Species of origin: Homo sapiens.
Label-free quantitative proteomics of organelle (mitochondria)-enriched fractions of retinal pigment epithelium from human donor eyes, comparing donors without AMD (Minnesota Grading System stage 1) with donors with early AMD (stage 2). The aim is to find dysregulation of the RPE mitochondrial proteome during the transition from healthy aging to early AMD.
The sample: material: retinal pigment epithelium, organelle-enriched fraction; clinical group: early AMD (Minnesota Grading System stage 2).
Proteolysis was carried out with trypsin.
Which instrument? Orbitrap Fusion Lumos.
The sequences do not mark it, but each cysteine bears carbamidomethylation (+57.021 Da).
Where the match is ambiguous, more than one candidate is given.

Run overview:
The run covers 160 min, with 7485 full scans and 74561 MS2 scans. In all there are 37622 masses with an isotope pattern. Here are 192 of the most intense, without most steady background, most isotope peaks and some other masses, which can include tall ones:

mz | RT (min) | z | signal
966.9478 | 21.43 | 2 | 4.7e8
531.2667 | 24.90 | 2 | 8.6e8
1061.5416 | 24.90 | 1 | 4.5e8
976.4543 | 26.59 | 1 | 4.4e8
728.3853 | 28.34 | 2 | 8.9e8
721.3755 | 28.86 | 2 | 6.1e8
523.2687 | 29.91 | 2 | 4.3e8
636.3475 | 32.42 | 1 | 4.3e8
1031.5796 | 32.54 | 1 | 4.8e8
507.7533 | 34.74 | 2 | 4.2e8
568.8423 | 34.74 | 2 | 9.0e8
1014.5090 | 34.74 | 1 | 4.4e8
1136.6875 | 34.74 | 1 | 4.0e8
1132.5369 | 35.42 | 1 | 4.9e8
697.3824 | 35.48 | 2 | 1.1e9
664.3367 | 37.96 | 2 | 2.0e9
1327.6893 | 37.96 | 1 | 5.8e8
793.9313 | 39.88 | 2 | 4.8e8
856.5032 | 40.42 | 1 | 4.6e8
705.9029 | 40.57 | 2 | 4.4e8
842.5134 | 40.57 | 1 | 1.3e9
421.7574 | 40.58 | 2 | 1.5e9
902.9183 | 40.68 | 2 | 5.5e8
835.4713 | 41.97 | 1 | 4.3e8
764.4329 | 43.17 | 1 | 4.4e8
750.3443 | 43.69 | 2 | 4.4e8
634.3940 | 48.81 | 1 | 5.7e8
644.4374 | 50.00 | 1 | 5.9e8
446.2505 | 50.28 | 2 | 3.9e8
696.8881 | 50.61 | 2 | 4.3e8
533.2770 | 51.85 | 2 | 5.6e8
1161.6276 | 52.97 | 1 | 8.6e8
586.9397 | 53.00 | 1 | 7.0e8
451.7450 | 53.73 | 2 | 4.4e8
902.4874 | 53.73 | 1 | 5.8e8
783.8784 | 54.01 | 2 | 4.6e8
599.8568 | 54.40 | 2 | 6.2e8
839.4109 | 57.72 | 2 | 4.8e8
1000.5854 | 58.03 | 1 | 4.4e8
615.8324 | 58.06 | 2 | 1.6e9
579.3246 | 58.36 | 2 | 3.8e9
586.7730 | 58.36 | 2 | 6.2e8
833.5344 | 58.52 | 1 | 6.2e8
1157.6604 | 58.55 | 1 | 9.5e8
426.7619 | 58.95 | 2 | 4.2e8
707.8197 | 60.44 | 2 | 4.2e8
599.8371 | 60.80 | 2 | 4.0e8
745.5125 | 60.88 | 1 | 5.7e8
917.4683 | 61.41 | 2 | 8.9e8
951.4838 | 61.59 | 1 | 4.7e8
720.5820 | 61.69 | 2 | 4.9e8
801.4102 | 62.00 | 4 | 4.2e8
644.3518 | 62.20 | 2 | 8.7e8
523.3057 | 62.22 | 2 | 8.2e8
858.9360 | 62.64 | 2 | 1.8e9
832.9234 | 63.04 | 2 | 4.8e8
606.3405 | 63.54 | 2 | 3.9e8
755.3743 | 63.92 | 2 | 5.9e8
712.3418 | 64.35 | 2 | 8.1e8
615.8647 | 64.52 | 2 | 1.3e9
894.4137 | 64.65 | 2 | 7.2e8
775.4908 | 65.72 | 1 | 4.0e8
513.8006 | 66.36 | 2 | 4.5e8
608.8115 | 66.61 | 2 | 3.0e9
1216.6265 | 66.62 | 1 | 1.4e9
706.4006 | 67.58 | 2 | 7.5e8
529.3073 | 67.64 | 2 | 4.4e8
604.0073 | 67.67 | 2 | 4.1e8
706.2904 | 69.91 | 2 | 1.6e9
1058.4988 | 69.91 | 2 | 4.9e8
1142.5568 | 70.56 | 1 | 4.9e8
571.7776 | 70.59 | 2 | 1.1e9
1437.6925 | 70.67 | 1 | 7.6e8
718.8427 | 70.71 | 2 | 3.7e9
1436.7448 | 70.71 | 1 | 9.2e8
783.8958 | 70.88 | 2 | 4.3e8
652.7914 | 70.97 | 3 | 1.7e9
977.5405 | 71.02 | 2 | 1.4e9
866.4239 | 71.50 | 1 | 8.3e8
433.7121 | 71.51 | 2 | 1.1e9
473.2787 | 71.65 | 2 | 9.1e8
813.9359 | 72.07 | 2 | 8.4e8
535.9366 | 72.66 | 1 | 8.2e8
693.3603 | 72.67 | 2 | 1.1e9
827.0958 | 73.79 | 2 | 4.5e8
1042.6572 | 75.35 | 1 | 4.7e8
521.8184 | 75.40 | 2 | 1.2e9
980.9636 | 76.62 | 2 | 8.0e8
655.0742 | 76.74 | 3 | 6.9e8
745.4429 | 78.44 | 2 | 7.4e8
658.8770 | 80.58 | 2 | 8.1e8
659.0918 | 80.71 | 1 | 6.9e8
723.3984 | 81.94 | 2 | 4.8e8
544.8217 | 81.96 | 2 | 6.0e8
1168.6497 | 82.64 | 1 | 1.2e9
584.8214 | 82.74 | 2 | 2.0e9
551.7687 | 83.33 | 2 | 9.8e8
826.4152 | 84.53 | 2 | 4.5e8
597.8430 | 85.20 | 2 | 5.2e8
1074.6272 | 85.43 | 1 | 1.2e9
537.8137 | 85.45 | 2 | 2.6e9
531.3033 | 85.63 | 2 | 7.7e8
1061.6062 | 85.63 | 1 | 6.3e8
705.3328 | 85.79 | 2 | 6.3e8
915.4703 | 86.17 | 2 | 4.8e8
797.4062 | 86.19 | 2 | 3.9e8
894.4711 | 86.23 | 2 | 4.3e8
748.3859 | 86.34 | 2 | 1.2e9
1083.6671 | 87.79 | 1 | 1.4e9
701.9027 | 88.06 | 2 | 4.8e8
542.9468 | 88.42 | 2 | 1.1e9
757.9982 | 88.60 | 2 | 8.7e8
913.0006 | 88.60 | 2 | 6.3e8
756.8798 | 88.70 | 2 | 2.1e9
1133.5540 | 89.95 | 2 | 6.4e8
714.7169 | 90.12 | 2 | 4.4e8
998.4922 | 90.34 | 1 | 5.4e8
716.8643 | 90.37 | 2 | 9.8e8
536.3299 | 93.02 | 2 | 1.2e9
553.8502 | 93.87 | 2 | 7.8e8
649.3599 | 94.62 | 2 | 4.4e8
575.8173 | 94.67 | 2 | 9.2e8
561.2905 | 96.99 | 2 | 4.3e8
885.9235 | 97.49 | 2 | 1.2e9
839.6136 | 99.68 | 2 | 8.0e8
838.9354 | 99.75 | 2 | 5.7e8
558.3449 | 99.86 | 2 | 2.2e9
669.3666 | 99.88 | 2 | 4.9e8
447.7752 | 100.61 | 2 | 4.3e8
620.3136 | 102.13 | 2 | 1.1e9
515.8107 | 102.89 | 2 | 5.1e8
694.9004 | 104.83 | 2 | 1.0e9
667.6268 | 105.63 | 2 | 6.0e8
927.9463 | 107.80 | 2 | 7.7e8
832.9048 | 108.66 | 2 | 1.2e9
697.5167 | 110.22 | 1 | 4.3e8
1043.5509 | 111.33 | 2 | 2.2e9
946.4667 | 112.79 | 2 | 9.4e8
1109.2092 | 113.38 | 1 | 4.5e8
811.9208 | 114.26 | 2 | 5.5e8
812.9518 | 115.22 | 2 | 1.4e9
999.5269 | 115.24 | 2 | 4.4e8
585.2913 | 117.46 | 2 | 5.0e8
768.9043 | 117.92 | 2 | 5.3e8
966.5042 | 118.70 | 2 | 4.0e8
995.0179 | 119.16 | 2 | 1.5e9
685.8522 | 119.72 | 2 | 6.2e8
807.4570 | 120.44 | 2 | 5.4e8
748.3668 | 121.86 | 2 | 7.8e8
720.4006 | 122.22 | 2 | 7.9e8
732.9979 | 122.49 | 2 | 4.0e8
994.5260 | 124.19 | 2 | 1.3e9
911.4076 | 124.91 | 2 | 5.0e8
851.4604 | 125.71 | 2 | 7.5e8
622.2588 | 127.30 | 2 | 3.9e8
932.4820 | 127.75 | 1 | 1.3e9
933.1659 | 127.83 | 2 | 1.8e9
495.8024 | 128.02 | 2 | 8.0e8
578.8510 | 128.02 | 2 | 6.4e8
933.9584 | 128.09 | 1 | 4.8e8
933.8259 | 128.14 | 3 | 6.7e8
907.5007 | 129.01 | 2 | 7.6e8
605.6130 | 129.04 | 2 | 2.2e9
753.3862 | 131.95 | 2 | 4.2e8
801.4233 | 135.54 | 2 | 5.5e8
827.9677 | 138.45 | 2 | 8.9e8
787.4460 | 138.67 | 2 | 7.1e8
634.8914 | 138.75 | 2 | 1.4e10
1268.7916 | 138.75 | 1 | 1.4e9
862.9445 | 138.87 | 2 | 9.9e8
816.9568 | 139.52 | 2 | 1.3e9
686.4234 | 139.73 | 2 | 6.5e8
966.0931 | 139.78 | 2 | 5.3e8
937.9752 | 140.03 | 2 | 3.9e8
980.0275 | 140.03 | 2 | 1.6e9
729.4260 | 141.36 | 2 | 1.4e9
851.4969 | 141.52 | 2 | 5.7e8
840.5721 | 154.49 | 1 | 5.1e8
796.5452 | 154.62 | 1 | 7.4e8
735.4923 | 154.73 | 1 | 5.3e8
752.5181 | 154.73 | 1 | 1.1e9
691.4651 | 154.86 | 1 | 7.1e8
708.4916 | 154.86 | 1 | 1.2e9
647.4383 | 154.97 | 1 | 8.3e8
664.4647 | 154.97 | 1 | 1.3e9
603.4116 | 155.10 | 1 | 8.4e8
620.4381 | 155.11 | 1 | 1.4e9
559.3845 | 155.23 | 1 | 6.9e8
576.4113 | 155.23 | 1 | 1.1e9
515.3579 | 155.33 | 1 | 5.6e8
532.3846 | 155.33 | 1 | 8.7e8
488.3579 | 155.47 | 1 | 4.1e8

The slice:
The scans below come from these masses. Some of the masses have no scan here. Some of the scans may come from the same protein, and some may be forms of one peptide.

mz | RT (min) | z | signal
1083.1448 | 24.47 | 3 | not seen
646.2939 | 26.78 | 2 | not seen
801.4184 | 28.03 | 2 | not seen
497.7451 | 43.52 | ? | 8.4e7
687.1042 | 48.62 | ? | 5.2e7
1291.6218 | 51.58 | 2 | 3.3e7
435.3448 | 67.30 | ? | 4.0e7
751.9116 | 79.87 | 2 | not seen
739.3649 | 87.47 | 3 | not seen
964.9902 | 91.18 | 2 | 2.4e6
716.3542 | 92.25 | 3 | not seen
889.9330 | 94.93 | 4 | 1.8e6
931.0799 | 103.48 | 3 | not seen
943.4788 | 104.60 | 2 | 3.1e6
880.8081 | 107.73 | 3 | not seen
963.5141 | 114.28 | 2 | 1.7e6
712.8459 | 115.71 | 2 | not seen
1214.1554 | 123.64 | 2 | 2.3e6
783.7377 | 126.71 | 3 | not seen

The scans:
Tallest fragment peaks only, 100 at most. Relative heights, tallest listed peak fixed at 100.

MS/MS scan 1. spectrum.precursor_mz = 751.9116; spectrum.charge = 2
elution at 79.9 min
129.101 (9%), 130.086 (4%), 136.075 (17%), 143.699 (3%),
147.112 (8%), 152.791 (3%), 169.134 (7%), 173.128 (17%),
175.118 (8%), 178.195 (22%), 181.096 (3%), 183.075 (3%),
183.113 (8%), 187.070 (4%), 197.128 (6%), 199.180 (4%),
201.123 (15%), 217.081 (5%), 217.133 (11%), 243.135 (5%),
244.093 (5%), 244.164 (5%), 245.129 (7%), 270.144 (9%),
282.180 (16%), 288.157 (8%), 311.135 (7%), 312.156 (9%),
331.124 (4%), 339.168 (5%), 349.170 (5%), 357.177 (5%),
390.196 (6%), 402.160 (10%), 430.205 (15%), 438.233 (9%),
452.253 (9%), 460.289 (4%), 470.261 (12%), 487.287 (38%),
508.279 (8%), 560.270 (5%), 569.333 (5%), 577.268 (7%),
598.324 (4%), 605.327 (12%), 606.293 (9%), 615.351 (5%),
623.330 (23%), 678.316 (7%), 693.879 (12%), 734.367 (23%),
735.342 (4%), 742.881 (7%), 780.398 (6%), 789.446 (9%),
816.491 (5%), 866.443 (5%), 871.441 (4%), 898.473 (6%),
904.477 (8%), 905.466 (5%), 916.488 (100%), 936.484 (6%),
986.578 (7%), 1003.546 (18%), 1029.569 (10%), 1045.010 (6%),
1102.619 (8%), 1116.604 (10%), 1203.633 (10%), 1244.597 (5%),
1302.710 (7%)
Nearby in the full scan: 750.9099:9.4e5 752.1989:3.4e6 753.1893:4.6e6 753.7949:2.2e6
Fragment matches:
mz,ion
916.49,y9
487.29,y5
173.13,a2
282.18,b3-H2O
201.12,b2
430.21,internal PGFQ
470.26,y5-NH3
693.88,y14-NH3^2
1203.63,y12
1116.60,y11
1029.57,y10
270.14,internal TVS-H2O
129.10,y1-H2O
288.16,internal TVS
183.11,b2-H2O
147.11,y1
1302.71,y13
898.47,y9-H2O
569.33,b6-H2O
615.35,y6
130.09,y1-NH3
598.32,y6-NH3
Rank 1: VTVSSLPGFQPVGSK (near certain, 99%)

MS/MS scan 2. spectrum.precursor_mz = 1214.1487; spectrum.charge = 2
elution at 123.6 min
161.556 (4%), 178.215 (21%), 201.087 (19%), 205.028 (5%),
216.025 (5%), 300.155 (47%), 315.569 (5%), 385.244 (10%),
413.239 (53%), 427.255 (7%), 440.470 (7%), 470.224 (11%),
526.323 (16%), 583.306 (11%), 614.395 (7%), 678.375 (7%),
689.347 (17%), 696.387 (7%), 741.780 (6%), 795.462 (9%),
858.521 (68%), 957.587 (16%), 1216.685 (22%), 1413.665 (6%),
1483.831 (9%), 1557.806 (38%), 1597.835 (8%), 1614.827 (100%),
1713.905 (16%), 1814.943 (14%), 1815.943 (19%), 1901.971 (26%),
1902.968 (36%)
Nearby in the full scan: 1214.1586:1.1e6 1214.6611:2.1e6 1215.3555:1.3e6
Fragment matches:
mz,ion
1614.83,y14
858.52,y7
413.24,b4
300.16,b3
1557.81,y13
1902.97,y17+i
1901.97,y17
1216.69,y10
201.09,b2
1815.94,y16+i
957.59,y8
1713.91,y15
526.32,b5
1814.94,y16
385.24,a4
795.46,b8-H2O
614.40,y5
696.39,b7-H2O
Rank 1: AEVLISTVGPEDCVVPFLTRPK (near certain, 99%)

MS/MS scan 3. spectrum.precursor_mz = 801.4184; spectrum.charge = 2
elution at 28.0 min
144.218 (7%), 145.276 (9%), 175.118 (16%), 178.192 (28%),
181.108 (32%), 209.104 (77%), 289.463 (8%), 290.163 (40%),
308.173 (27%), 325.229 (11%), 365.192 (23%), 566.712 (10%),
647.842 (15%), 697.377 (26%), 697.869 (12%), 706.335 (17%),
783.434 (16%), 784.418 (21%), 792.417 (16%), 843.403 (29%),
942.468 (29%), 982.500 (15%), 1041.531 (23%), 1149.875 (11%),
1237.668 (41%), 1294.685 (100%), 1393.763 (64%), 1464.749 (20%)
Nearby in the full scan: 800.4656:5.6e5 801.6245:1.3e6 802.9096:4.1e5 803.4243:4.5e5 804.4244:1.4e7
Fragment matches:
mz,ion
1294.69,y13
209.10,b2
1393.76,y14
1237.67,y12
290.16,b3-H2O
181.11,a2
843.40,y8
942.47,y9
308.17,b3
697.38,y14^2
1041.53,y10
365.19,b4
1464.75,y15
706.34,y7
792.42,prec-H2O^2
175.12,y1
647.84,y13^2
Rank 1: HAVGPVVVHCSAGVGR (near certain, 99%)

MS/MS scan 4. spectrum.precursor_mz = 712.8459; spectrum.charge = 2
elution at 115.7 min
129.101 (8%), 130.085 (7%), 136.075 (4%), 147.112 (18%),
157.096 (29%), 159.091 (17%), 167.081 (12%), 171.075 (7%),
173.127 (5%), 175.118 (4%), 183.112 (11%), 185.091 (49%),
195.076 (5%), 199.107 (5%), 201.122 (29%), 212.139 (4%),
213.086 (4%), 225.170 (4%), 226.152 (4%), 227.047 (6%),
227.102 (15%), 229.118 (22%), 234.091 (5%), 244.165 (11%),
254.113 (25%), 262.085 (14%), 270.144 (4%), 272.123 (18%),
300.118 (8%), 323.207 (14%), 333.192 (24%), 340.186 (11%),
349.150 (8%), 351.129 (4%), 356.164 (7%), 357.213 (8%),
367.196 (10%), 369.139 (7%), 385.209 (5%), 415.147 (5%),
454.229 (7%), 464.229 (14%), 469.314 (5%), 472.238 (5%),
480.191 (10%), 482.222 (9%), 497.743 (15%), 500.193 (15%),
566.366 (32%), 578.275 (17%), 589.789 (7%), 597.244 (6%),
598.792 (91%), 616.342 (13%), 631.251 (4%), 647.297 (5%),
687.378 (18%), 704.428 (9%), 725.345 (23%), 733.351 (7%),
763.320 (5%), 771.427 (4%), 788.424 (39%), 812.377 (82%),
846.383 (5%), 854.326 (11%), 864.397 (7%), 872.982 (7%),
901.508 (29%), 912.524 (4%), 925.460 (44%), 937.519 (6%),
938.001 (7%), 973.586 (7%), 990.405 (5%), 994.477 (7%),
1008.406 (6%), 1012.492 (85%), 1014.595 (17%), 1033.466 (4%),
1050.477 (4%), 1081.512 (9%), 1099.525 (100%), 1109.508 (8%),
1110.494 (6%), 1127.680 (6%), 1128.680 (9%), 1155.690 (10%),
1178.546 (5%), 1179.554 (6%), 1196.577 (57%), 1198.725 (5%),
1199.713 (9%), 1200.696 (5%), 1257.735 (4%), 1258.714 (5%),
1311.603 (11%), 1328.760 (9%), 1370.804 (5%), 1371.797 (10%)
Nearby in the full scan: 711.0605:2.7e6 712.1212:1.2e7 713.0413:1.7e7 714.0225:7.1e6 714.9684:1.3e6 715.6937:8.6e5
Fragment matches:
mz,ion
1099.53,y9
598.79,y10^2
1012.49,y8
812.38,y6
1196.58,y10
185.09,internal PS
925.46,y7
201.12,a2
157.10,internal PS-CO
254.11,internal PSS-H2O
333.19,y2
725.35,y5
229.12,b2
147.11,y1
272.12,internal PSS
159.09,imm W
578.28,y4
497.74,y8-H2O^2
464.23,y3
167.08,internal PS-H2O
1311.60,y11
480.19,internal SFNM
1081.51,y9-H2O
482.22,b5-H2O
349.15,internal SFN
300.12,internal DPS
129.10,y1-H2O
454.23,y7-H2O^2
589.79,y10-H2O^2
130.09,y1-NH3
994.48,y8-H2O
1179.55,y10-NH3
647.30,y11-H2O^2
385.21,internal PSSL
472.24,internal PSSLS
213.09,internal DP
Rank 1: IDPSSLSFNMWK (near certain, 99%)

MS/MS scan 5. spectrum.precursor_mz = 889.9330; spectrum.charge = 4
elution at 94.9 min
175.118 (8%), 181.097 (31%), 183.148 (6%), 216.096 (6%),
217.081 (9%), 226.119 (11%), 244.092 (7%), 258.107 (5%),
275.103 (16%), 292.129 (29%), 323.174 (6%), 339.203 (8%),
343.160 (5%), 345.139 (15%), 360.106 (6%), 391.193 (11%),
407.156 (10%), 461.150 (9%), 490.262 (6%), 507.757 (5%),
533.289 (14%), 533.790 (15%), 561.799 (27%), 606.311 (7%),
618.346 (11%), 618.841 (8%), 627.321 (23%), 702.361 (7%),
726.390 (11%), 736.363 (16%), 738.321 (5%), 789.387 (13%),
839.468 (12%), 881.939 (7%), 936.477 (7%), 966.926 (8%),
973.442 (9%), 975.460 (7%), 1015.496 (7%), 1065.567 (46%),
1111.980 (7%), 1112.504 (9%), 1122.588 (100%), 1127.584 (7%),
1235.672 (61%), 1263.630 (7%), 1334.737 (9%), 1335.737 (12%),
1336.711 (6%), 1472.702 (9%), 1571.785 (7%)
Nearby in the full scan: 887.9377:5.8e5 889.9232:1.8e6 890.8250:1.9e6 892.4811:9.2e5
Fragment matches:
mz,ion
1122.59,y10
1235.67,y11
1065.57,y9
292.13,b2
561.80,y10^2
627.32,y5
275.10,b2-NH3
533.79,y9^2+i
533.29,y9^2
839.47,y7
1335.74,y12+i
726.39,y6
226.12,internal PQ
618.35,y11^2
391.19,y3
407.16,b3
1334.74,y12
339.20,internal PQI
1111.98,b19^2
702.36,internal PPQEHI
490.26,y4
360.11,internal DED
323.17,internal PPQ
Rank 1: YQDEDTPPQEHISPQITNEVIGPELVHVS(+27.99)EK (toss-up, 40%)

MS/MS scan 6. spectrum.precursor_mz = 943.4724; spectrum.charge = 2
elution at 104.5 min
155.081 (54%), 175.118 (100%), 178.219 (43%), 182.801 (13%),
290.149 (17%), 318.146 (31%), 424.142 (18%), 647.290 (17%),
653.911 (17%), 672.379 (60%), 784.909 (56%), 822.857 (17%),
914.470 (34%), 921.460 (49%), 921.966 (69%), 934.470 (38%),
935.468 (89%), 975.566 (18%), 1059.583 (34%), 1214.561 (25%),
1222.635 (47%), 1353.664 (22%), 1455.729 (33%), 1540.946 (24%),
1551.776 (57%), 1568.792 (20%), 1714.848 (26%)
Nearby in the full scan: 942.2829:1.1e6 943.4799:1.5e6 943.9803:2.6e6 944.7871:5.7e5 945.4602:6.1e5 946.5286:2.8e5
Fragment matches:
mz,ion
175.12,y1
672.38,y5
1551.78,y12-NH3
784.91,y12^2
155.08,b2
1222.64,y9-NH3
934.47,prec-H2O^2
1059.58,y8-NH3
318.15,b3
1714.85,y13-NH3
1214.56,b10
1353.66,y10-NH3
1568.79,y12
975.57,y7
290.15,a3
647.29,b6
Rank 1: GPYPTMYTFRPWTIR (very likely, 90%)

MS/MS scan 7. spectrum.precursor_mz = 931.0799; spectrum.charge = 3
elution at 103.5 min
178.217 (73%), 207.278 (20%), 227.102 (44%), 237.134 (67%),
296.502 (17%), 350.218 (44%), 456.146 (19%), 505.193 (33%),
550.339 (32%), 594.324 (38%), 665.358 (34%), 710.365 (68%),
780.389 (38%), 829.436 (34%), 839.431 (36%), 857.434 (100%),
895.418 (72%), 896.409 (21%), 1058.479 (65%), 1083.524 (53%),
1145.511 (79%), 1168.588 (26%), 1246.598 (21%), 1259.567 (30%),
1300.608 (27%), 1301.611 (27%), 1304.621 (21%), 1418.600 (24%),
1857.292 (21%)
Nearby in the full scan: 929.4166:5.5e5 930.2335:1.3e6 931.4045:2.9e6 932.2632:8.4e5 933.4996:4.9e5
Fragment matches:
mz,ion
857.43,b7
1145.51,y10
895.42,y8
710.37,b6
237.13,b2
1058.48,y9
1083.52,b9
227.10,internal PE
350.22,b3
594.32,y5
780.39,y7
839.43,b7-H2O
665.36,y6
829.44,a7
505.19,internal PEYD
550.34,b5
1259.57,y11
1246.60,b10
Rank 1: VHLSICFPEYDGNNSYDDAGNYIK (near certain, 99%)

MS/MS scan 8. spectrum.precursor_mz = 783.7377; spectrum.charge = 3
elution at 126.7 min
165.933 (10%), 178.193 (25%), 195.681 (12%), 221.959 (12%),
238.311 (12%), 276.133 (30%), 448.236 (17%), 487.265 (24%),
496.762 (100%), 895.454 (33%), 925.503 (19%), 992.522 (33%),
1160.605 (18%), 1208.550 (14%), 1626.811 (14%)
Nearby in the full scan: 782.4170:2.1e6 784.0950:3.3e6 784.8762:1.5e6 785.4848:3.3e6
Fragment matches: no ion series assigned
Rank 1: no peptide assigned

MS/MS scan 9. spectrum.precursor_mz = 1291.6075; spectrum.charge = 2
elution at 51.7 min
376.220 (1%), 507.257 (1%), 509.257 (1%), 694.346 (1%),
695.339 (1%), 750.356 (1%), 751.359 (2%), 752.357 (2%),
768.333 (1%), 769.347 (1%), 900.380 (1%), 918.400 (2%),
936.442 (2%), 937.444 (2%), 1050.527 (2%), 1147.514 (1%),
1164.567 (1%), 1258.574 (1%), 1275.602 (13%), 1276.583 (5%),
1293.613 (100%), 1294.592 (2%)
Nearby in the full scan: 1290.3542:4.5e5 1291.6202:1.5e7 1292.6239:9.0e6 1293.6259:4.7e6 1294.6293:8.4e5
Fragment matches: no ion series assigned
Rank 1: unknown

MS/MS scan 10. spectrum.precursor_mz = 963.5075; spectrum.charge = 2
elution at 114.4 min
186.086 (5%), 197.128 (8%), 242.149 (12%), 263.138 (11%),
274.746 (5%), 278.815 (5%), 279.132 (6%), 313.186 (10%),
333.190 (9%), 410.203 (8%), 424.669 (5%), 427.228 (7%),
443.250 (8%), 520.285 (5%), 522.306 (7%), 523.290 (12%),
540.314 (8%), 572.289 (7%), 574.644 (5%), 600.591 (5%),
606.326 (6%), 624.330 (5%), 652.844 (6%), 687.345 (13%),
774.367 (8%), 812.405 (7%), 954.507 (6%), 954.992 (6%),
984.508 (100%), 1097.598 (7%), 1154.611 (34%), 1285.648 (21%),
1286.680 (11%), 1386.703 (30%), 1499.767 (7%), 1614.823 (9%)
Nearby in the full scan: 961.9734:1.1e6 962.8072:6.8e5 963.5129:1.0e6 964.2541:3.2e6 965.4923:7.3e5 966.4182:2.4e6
Fragment matches:
mz,ion
984.51,y10
1154.61,y12
1386.70,y14
1285.65,y13
687.35,y7
523.29,b5-NH3
242.15,b2
313.19,b3
333.19,y3
540.31,b5
410.20,b4-NH3
774.37,y8
812.41,b8-NH3
1097.60,y11
572.29,y6-H2O
1499.77,y15
522.31,b5-H2O
427.23,b4
954.99,prec-NH3^2
954.51,prec-H2O^2
624.33,b6-NH3
186.09,internal AN
Rank 1: QLANITMGLPLSPAADSAR (near certain, 99%)

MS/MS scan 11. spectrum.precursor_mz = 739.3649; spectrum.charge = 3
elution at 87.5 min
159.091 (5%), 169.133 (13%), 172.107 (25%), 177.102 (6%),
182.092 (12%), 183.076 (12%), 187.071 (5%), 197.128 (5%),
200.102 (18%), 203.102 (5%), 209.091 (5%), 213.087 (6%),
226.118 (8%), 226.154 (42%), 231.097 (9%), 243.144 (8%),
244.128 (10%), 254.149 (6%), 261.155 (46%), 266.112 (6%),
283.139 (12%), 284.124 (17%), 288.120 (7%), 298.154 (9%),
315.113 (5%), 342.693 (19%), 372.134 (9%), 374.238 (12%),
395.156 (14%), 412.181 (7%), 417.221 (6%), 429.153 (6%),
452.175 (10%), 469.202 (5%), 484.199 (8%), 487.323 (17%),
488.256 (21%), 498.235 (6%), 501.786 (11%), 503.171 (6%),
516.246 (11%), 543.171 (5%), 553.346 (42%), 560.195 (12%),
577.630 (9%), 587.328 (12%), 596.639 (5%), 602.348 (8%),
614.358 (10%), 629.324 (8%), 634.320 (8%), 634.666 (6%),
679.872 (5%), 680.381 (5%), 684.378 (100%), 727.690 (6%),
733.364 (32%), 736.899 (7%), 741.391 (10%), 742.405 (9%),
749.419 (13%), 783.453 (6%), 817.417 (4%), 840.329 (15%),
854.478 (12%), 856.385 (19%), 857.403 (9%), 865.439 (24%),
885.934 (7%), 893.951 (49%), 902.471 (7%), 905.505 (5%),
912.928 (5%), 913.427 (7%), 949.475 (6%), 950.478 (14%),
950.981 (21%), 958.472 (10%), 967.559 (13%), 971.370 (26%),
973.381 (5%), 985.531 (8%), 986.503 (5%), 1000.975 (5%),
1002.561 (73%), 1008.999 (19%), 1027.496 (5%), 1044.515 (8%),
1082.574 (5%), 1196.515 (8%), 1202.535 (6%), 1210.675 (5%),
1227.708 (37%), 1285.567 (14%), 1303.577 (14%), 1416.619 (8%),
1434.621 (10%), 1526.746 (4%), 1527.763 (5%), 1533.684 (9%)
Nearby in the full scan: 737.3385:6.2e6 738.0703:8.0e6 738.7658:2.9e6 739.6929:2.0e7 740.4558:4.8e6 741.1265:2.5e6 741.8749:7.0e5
Fragment matches:
mz,ion
1002.56,y9
893.95,y16^2
261.16,y2
226.15,internal PK
1227.71,y11
733.36,prec-H2O^3
971.37,b9-H2O
172.11,a2
865.44,y15^2
856.39,b16-H2O^2
1009.00,y18^2
200.10,b2
284.12,b3-NH3
487.32,y4
840.33,b8-H2O
749.42,y6
283.14,b3-H2O
182.09,b2-H2O
183.08,b2-NH3
374.24,y3
501.79,y9^2
516.25,internal PGVFD
614.36,y11^2
958.47,y17^2
244.13,y2-NH3
231.10,internal TE
372.13,internal PCN
602.35,y5
1196.52,b11-H2O
985.53,y9-NH3
629.32,internal PGVFDL
1044.52,y19^2
243.14,y2-H2O
288.12,internal TEG
412.18,b4-H2O
736.90,y13^2
913.43,b17-H2O^2+i
429.15,internal GPCN
213.09,internal TE-H2O
949.48,y17-H2O^2
503.17,internal PCNM
254.15,internal PGV
315.11,internal GPC
905.51,y8
469.20,b5-H2O
912.93,b17-H2O^2
203.10,internal TE-CO
187.07,internal EG
679.87,y12^2
1210.68,y11-NH3
Rank 1: QATEGPCNMPKPGVFDLINK (near certain, 99%)

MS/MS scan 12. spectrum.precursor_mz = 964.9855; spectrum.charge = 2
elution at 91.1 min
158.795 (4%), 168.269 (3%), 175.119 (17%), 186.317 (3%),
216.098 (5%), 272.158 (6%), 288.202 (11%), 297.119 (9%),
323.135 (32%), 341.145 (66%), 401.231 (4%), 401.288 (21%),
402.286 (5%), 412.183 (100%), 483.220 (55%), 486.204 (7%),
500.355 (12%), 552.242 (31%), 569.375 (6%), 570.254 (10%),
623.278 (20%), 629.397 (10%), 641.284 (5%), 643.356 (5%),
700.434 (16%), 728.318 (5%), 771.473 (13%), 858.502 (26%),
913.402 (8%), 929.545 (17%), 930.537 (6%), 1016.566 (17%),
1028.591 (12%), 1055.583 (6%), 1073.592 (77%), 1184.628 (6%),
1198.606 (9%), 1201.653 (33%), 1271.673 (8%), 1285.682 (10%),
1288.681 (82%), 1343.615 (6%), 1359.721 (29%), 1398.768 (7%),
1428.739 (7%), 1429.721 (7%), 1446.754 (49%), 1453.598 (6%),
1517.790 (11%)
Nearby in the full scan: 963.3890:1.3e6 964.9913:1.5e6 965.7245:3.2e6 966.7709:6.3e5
Fragment matches:
mz,ion
412.18,b4
1288.68,y13
1073.59,y11
341.15,b3
483.22,b5
1446.75,y15
1201.65,y12
323.14,b3-H2O
552.24,b6-H2O
1359.72,y14
858.50,y8
401.29,y3
623.28,b7-H2O
175.12,y1
929.55,y9
1016.57,y10
700.43,y6
771.47,y7
500.36,y4
288.20,y2
1517.79,y16
570.25,b6
629.40,y5
913.40,b10
1429.72,y15-NH3
1428.74,y15-H2O
1184.63,y12-NH3
1055.58,y11-H2O
728.32,b8
641.28,b7
216.10,internal SQ
Rank 1: (-17.03)-QTQAASASQGSASAAEVLLR (near certain, 99%)

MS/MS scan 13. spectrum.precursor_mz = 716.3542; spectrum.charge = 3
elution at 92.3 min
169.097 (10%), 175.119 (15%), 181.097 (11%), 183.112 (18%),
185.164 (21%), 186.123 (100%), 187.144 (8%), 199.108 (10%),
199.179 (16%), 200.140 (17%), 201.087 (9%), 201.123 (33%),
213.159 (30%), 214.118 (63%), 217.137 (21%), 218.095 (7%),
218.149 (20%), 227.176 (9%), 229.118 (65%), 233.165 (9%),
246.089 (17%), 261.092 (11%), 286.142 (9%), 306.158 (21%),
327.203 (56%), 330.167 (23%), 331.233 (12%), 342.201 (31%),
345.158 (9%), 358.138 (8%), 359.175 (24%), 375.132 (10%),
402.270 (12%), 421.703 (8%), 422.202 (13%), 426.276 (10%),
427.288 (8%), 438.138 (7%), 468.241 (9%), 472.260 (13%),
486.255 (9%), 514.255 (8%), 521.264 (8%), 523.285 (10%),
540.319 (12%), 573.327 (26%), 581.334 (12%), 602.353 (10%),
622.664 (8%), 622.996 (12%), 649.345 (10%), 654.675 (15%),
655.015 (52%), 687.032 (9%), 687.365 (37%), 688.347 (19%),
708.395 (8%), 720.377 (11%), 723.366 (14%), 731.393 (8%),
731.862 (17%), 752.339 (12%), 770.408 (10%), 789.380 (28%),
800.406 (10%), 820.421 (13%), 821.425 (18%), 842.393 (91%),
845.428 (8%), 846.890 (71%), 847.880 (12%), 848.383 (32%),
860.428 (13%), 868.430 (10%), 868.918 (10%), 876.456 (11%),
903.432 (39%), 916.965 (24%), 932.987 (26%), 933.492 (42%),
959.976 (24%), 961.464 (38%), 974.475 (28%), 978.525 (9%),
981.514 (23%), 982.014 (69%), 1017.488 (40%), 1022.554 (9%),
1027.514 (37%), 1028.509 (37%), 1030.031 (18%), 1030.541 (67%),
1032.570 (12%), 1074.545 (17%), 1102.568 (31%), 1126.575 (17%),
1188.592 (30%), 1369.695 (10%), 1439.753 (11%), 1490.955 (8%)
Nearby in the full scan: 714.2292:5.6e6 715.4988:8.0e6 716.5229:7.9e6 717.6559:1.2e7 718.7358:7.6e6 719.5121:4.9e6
Fragment matches:
mz,ion
846.89,y15^2
229.12,b2
1017.49,y18^2
903.43,y16^2
201.12,a2
342.20,b3
1102.57,y10
974.48,y9
789.38,y14^2
959.98,y17^2
218.15,y2
688.35,y12^2
731.86,y13^2
200.14,y2-H2O
860.43,y8
422.20,y8-NH3^2
402.27,y4
331.23,y3
602.35,y6
731.39,y7
Rank 1: IDLLDDSCIKNEEAEALAK (near certain, 99%)
Another precursor seems to contribute: NVIVNMEPPPQTVAELVGKPSHQMSR (4+), giving y1 175.12, b2 214.12, b3 327.20, y7 842.39, y9 1027.51, y10 1126.58

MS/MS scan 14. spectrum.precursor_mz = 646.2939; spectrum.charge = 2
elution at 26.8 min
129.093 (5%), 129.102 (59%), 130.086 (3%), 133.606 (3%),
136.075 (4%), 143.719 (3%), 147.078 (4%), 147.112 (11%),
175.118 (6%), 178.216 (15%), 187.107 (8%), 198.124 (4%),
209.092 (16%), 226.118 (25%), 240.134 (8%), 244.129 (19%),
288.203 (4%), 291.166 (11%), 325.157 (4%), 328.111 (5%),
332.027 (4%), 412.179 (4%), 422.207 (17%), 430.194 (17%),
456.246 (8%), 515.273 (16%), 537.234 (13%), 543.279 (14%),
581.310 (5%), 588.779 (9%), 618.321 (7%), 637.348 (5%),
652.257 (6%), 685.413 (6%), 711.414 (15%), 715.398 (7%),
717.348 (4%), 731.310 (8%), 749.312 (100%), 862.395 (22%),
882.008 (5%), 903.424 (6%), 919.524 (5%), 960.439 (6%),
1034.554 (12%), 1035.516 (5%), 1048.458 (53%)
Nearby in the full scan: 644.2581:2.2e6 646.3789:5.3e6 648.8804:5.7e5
Fragment matches:
mz,ion
749.31,y7
129.10,y1-H2O
1048.46,y10
226.12,b2-H2O
862.40,y8
244.13,b2
430.19,b4
422.21,y4
543.28,b5
537.23,y5
291.17,y3
147.11,y1
588.78,y11^2
731.31,y7-H2O
652.26,y6
328.11,internal PDD
412.18,b4-H2O
130.09,y1-NH3
Rank 1: DKGEIPDDMGSK (near certain, 99%)

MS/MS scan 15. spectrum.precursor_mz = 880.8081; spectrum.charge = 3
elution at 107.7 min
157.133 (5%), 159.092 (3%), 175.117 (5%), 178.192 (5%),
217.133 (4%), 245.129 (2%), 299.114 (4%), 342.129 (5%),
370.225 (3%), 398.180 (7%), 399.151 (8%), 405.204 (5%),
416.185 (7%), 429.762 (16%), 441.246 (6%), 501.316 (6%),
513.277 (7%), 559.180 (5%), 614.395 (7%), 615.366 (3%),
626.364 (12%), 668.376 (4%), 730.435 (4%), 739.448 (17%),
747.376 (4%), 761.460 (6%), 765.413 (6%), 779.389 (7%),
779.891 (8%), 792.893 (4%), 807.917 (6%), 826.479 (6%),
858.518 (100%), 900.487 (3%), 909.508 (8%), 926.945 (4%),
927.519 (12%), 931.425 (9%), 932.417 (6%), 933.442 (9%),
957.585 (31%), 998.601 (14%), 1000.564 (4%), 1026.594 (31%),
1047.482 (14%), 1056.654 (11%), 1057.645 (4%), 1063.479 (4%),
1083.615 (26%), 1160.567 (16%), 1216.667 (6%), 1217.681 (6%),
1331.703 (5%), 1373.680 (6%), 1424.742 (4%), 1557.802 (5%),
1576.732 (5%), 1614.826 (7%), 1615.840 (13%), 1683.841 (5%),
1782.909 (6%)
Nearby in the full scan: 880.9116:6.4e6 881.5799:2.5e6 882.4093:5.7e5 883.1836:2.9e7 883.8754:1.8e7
Relative to scan 2, the neutral mass is about 213.12 Da heavier. The peaks in common include that scan's y5, y7, y8, y10, y13 and y14. Moved by the same mass: scan 2's b3 to 513.28 (b5 here), b4 to 626.36 (b6 here), b5 to 739.45 (b7 here).
Fragment matches:
mz,ion
858.52,y7
1026.59,b10
957.59,y8
1083.62,b11
739.45,b7
429.76,y7^2
998.60,a10
1615.84,y14+i
927.52,b9
626.36,b6
1056.65,y9
399.15,internal GPED
909.51,b9-H2O
513.28,b5
1614.83,y14
614.40,y5
1217.68,y10+i
1782.91,b17
807.92,y14^2
1216.67,y10
501.32,y4
761.46,y6
826.48,b8
1557.80,y13
342.13,internal PED
1683.84,b16
1331.70,y11
217.13,internal PF-CO
1424.74,b14
792.89,b15^2
370.23,b7^2
245.13,internal PF
Rank 1: GRAEVLISTVGPEDCVVPFLTRPK (near certain, 99%)

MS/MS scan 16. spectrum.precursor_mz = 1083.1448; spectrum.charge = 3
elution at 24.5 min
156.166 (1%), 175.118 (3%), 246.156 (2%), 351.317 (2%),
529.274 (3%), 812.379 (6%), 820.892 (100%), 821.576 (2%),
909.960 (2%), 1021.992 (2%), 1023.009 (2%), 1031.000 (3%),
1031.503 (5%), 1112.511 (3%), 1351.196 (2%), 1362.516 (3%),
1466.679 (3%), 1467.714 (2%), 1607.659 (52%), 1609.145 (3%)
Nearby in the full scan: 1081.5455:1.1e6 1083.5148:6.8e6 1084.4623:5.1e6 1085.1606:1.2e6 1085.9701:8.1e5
Fragment matches:
mz,ion
820.89,y12^2
1607.66,b15
812.38,y12-NH3^2
175.12,y1
Rank 1: QEPTSESSMEDSPTTERLNFDRFDICR (toss-up, 45%); or CLDSM(+15.99)CCFPEGEAACASVGRMLERVIGR (long shot, 10%)
Another sequence also explains some of the peaks.

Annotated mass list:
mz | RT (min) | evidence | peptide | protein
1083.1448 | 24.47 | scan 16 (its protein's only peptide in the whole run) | QEPTSESSMEDSPTTERLNFDRFDICR (only a guess) | BTAF1, if the peptide is right (rests on one peptide)
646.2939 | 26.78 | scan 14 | DKGEIPDDMGSK | DLG1
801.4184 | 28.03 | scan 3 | HAVGPVVVHCSAGVGR | PTPRZ1
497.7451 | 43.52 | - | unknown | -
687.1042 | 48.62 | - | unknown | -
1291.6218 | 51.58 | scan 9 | unknown | -
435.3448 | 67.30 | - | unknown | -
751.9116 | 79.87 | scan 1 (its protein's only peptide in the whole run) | VTVSSLPGFQPVGSK | PCP2 (rests on one peptide)
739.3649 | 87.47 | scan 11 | QATEGPCNMPKPGVFDLINK | ECI2
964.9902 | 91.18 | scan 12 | (-17.03)-QTQAASASQGSASAAEVLLR | NCLN
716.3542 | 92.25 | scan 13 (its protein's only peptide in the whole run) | IDLLDDSCIKNEEAEALAK | RAB23 (rests on one peptide)
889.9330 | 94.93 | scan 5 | YQDEDTPPQEHISPQITNEVIGPELVHVS(+27.99)EK (only a guess) | DLG1, if the peptide is right
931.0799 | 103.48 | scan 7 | VHLSICFPEYDGNNSYDDAGNYIK | GNAT2
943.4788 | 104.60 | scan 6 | GPYPTMYTFRPWTIR | MMUT
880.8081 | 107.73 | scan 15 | GRAEVLISTVGPEDCVVPFLTRPK | MARS1
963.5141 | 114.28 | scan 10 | QLANITMGLPLSPAADSAR | WDR7
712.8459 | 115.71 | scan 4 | IDPSSLSFNMWK | SCARB1
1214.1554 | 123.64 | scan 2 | AEVLISTVGPEDCVVPFLTRPK | MARS1
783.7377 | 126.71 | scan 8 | unknown | -

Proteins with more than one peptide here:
- Scans 2 and 15: 2 peptides of Methionine--tRNA ligase, cytoplasmic (MARS1, P56192). These scans cover residues 24-47 of its 900 residues.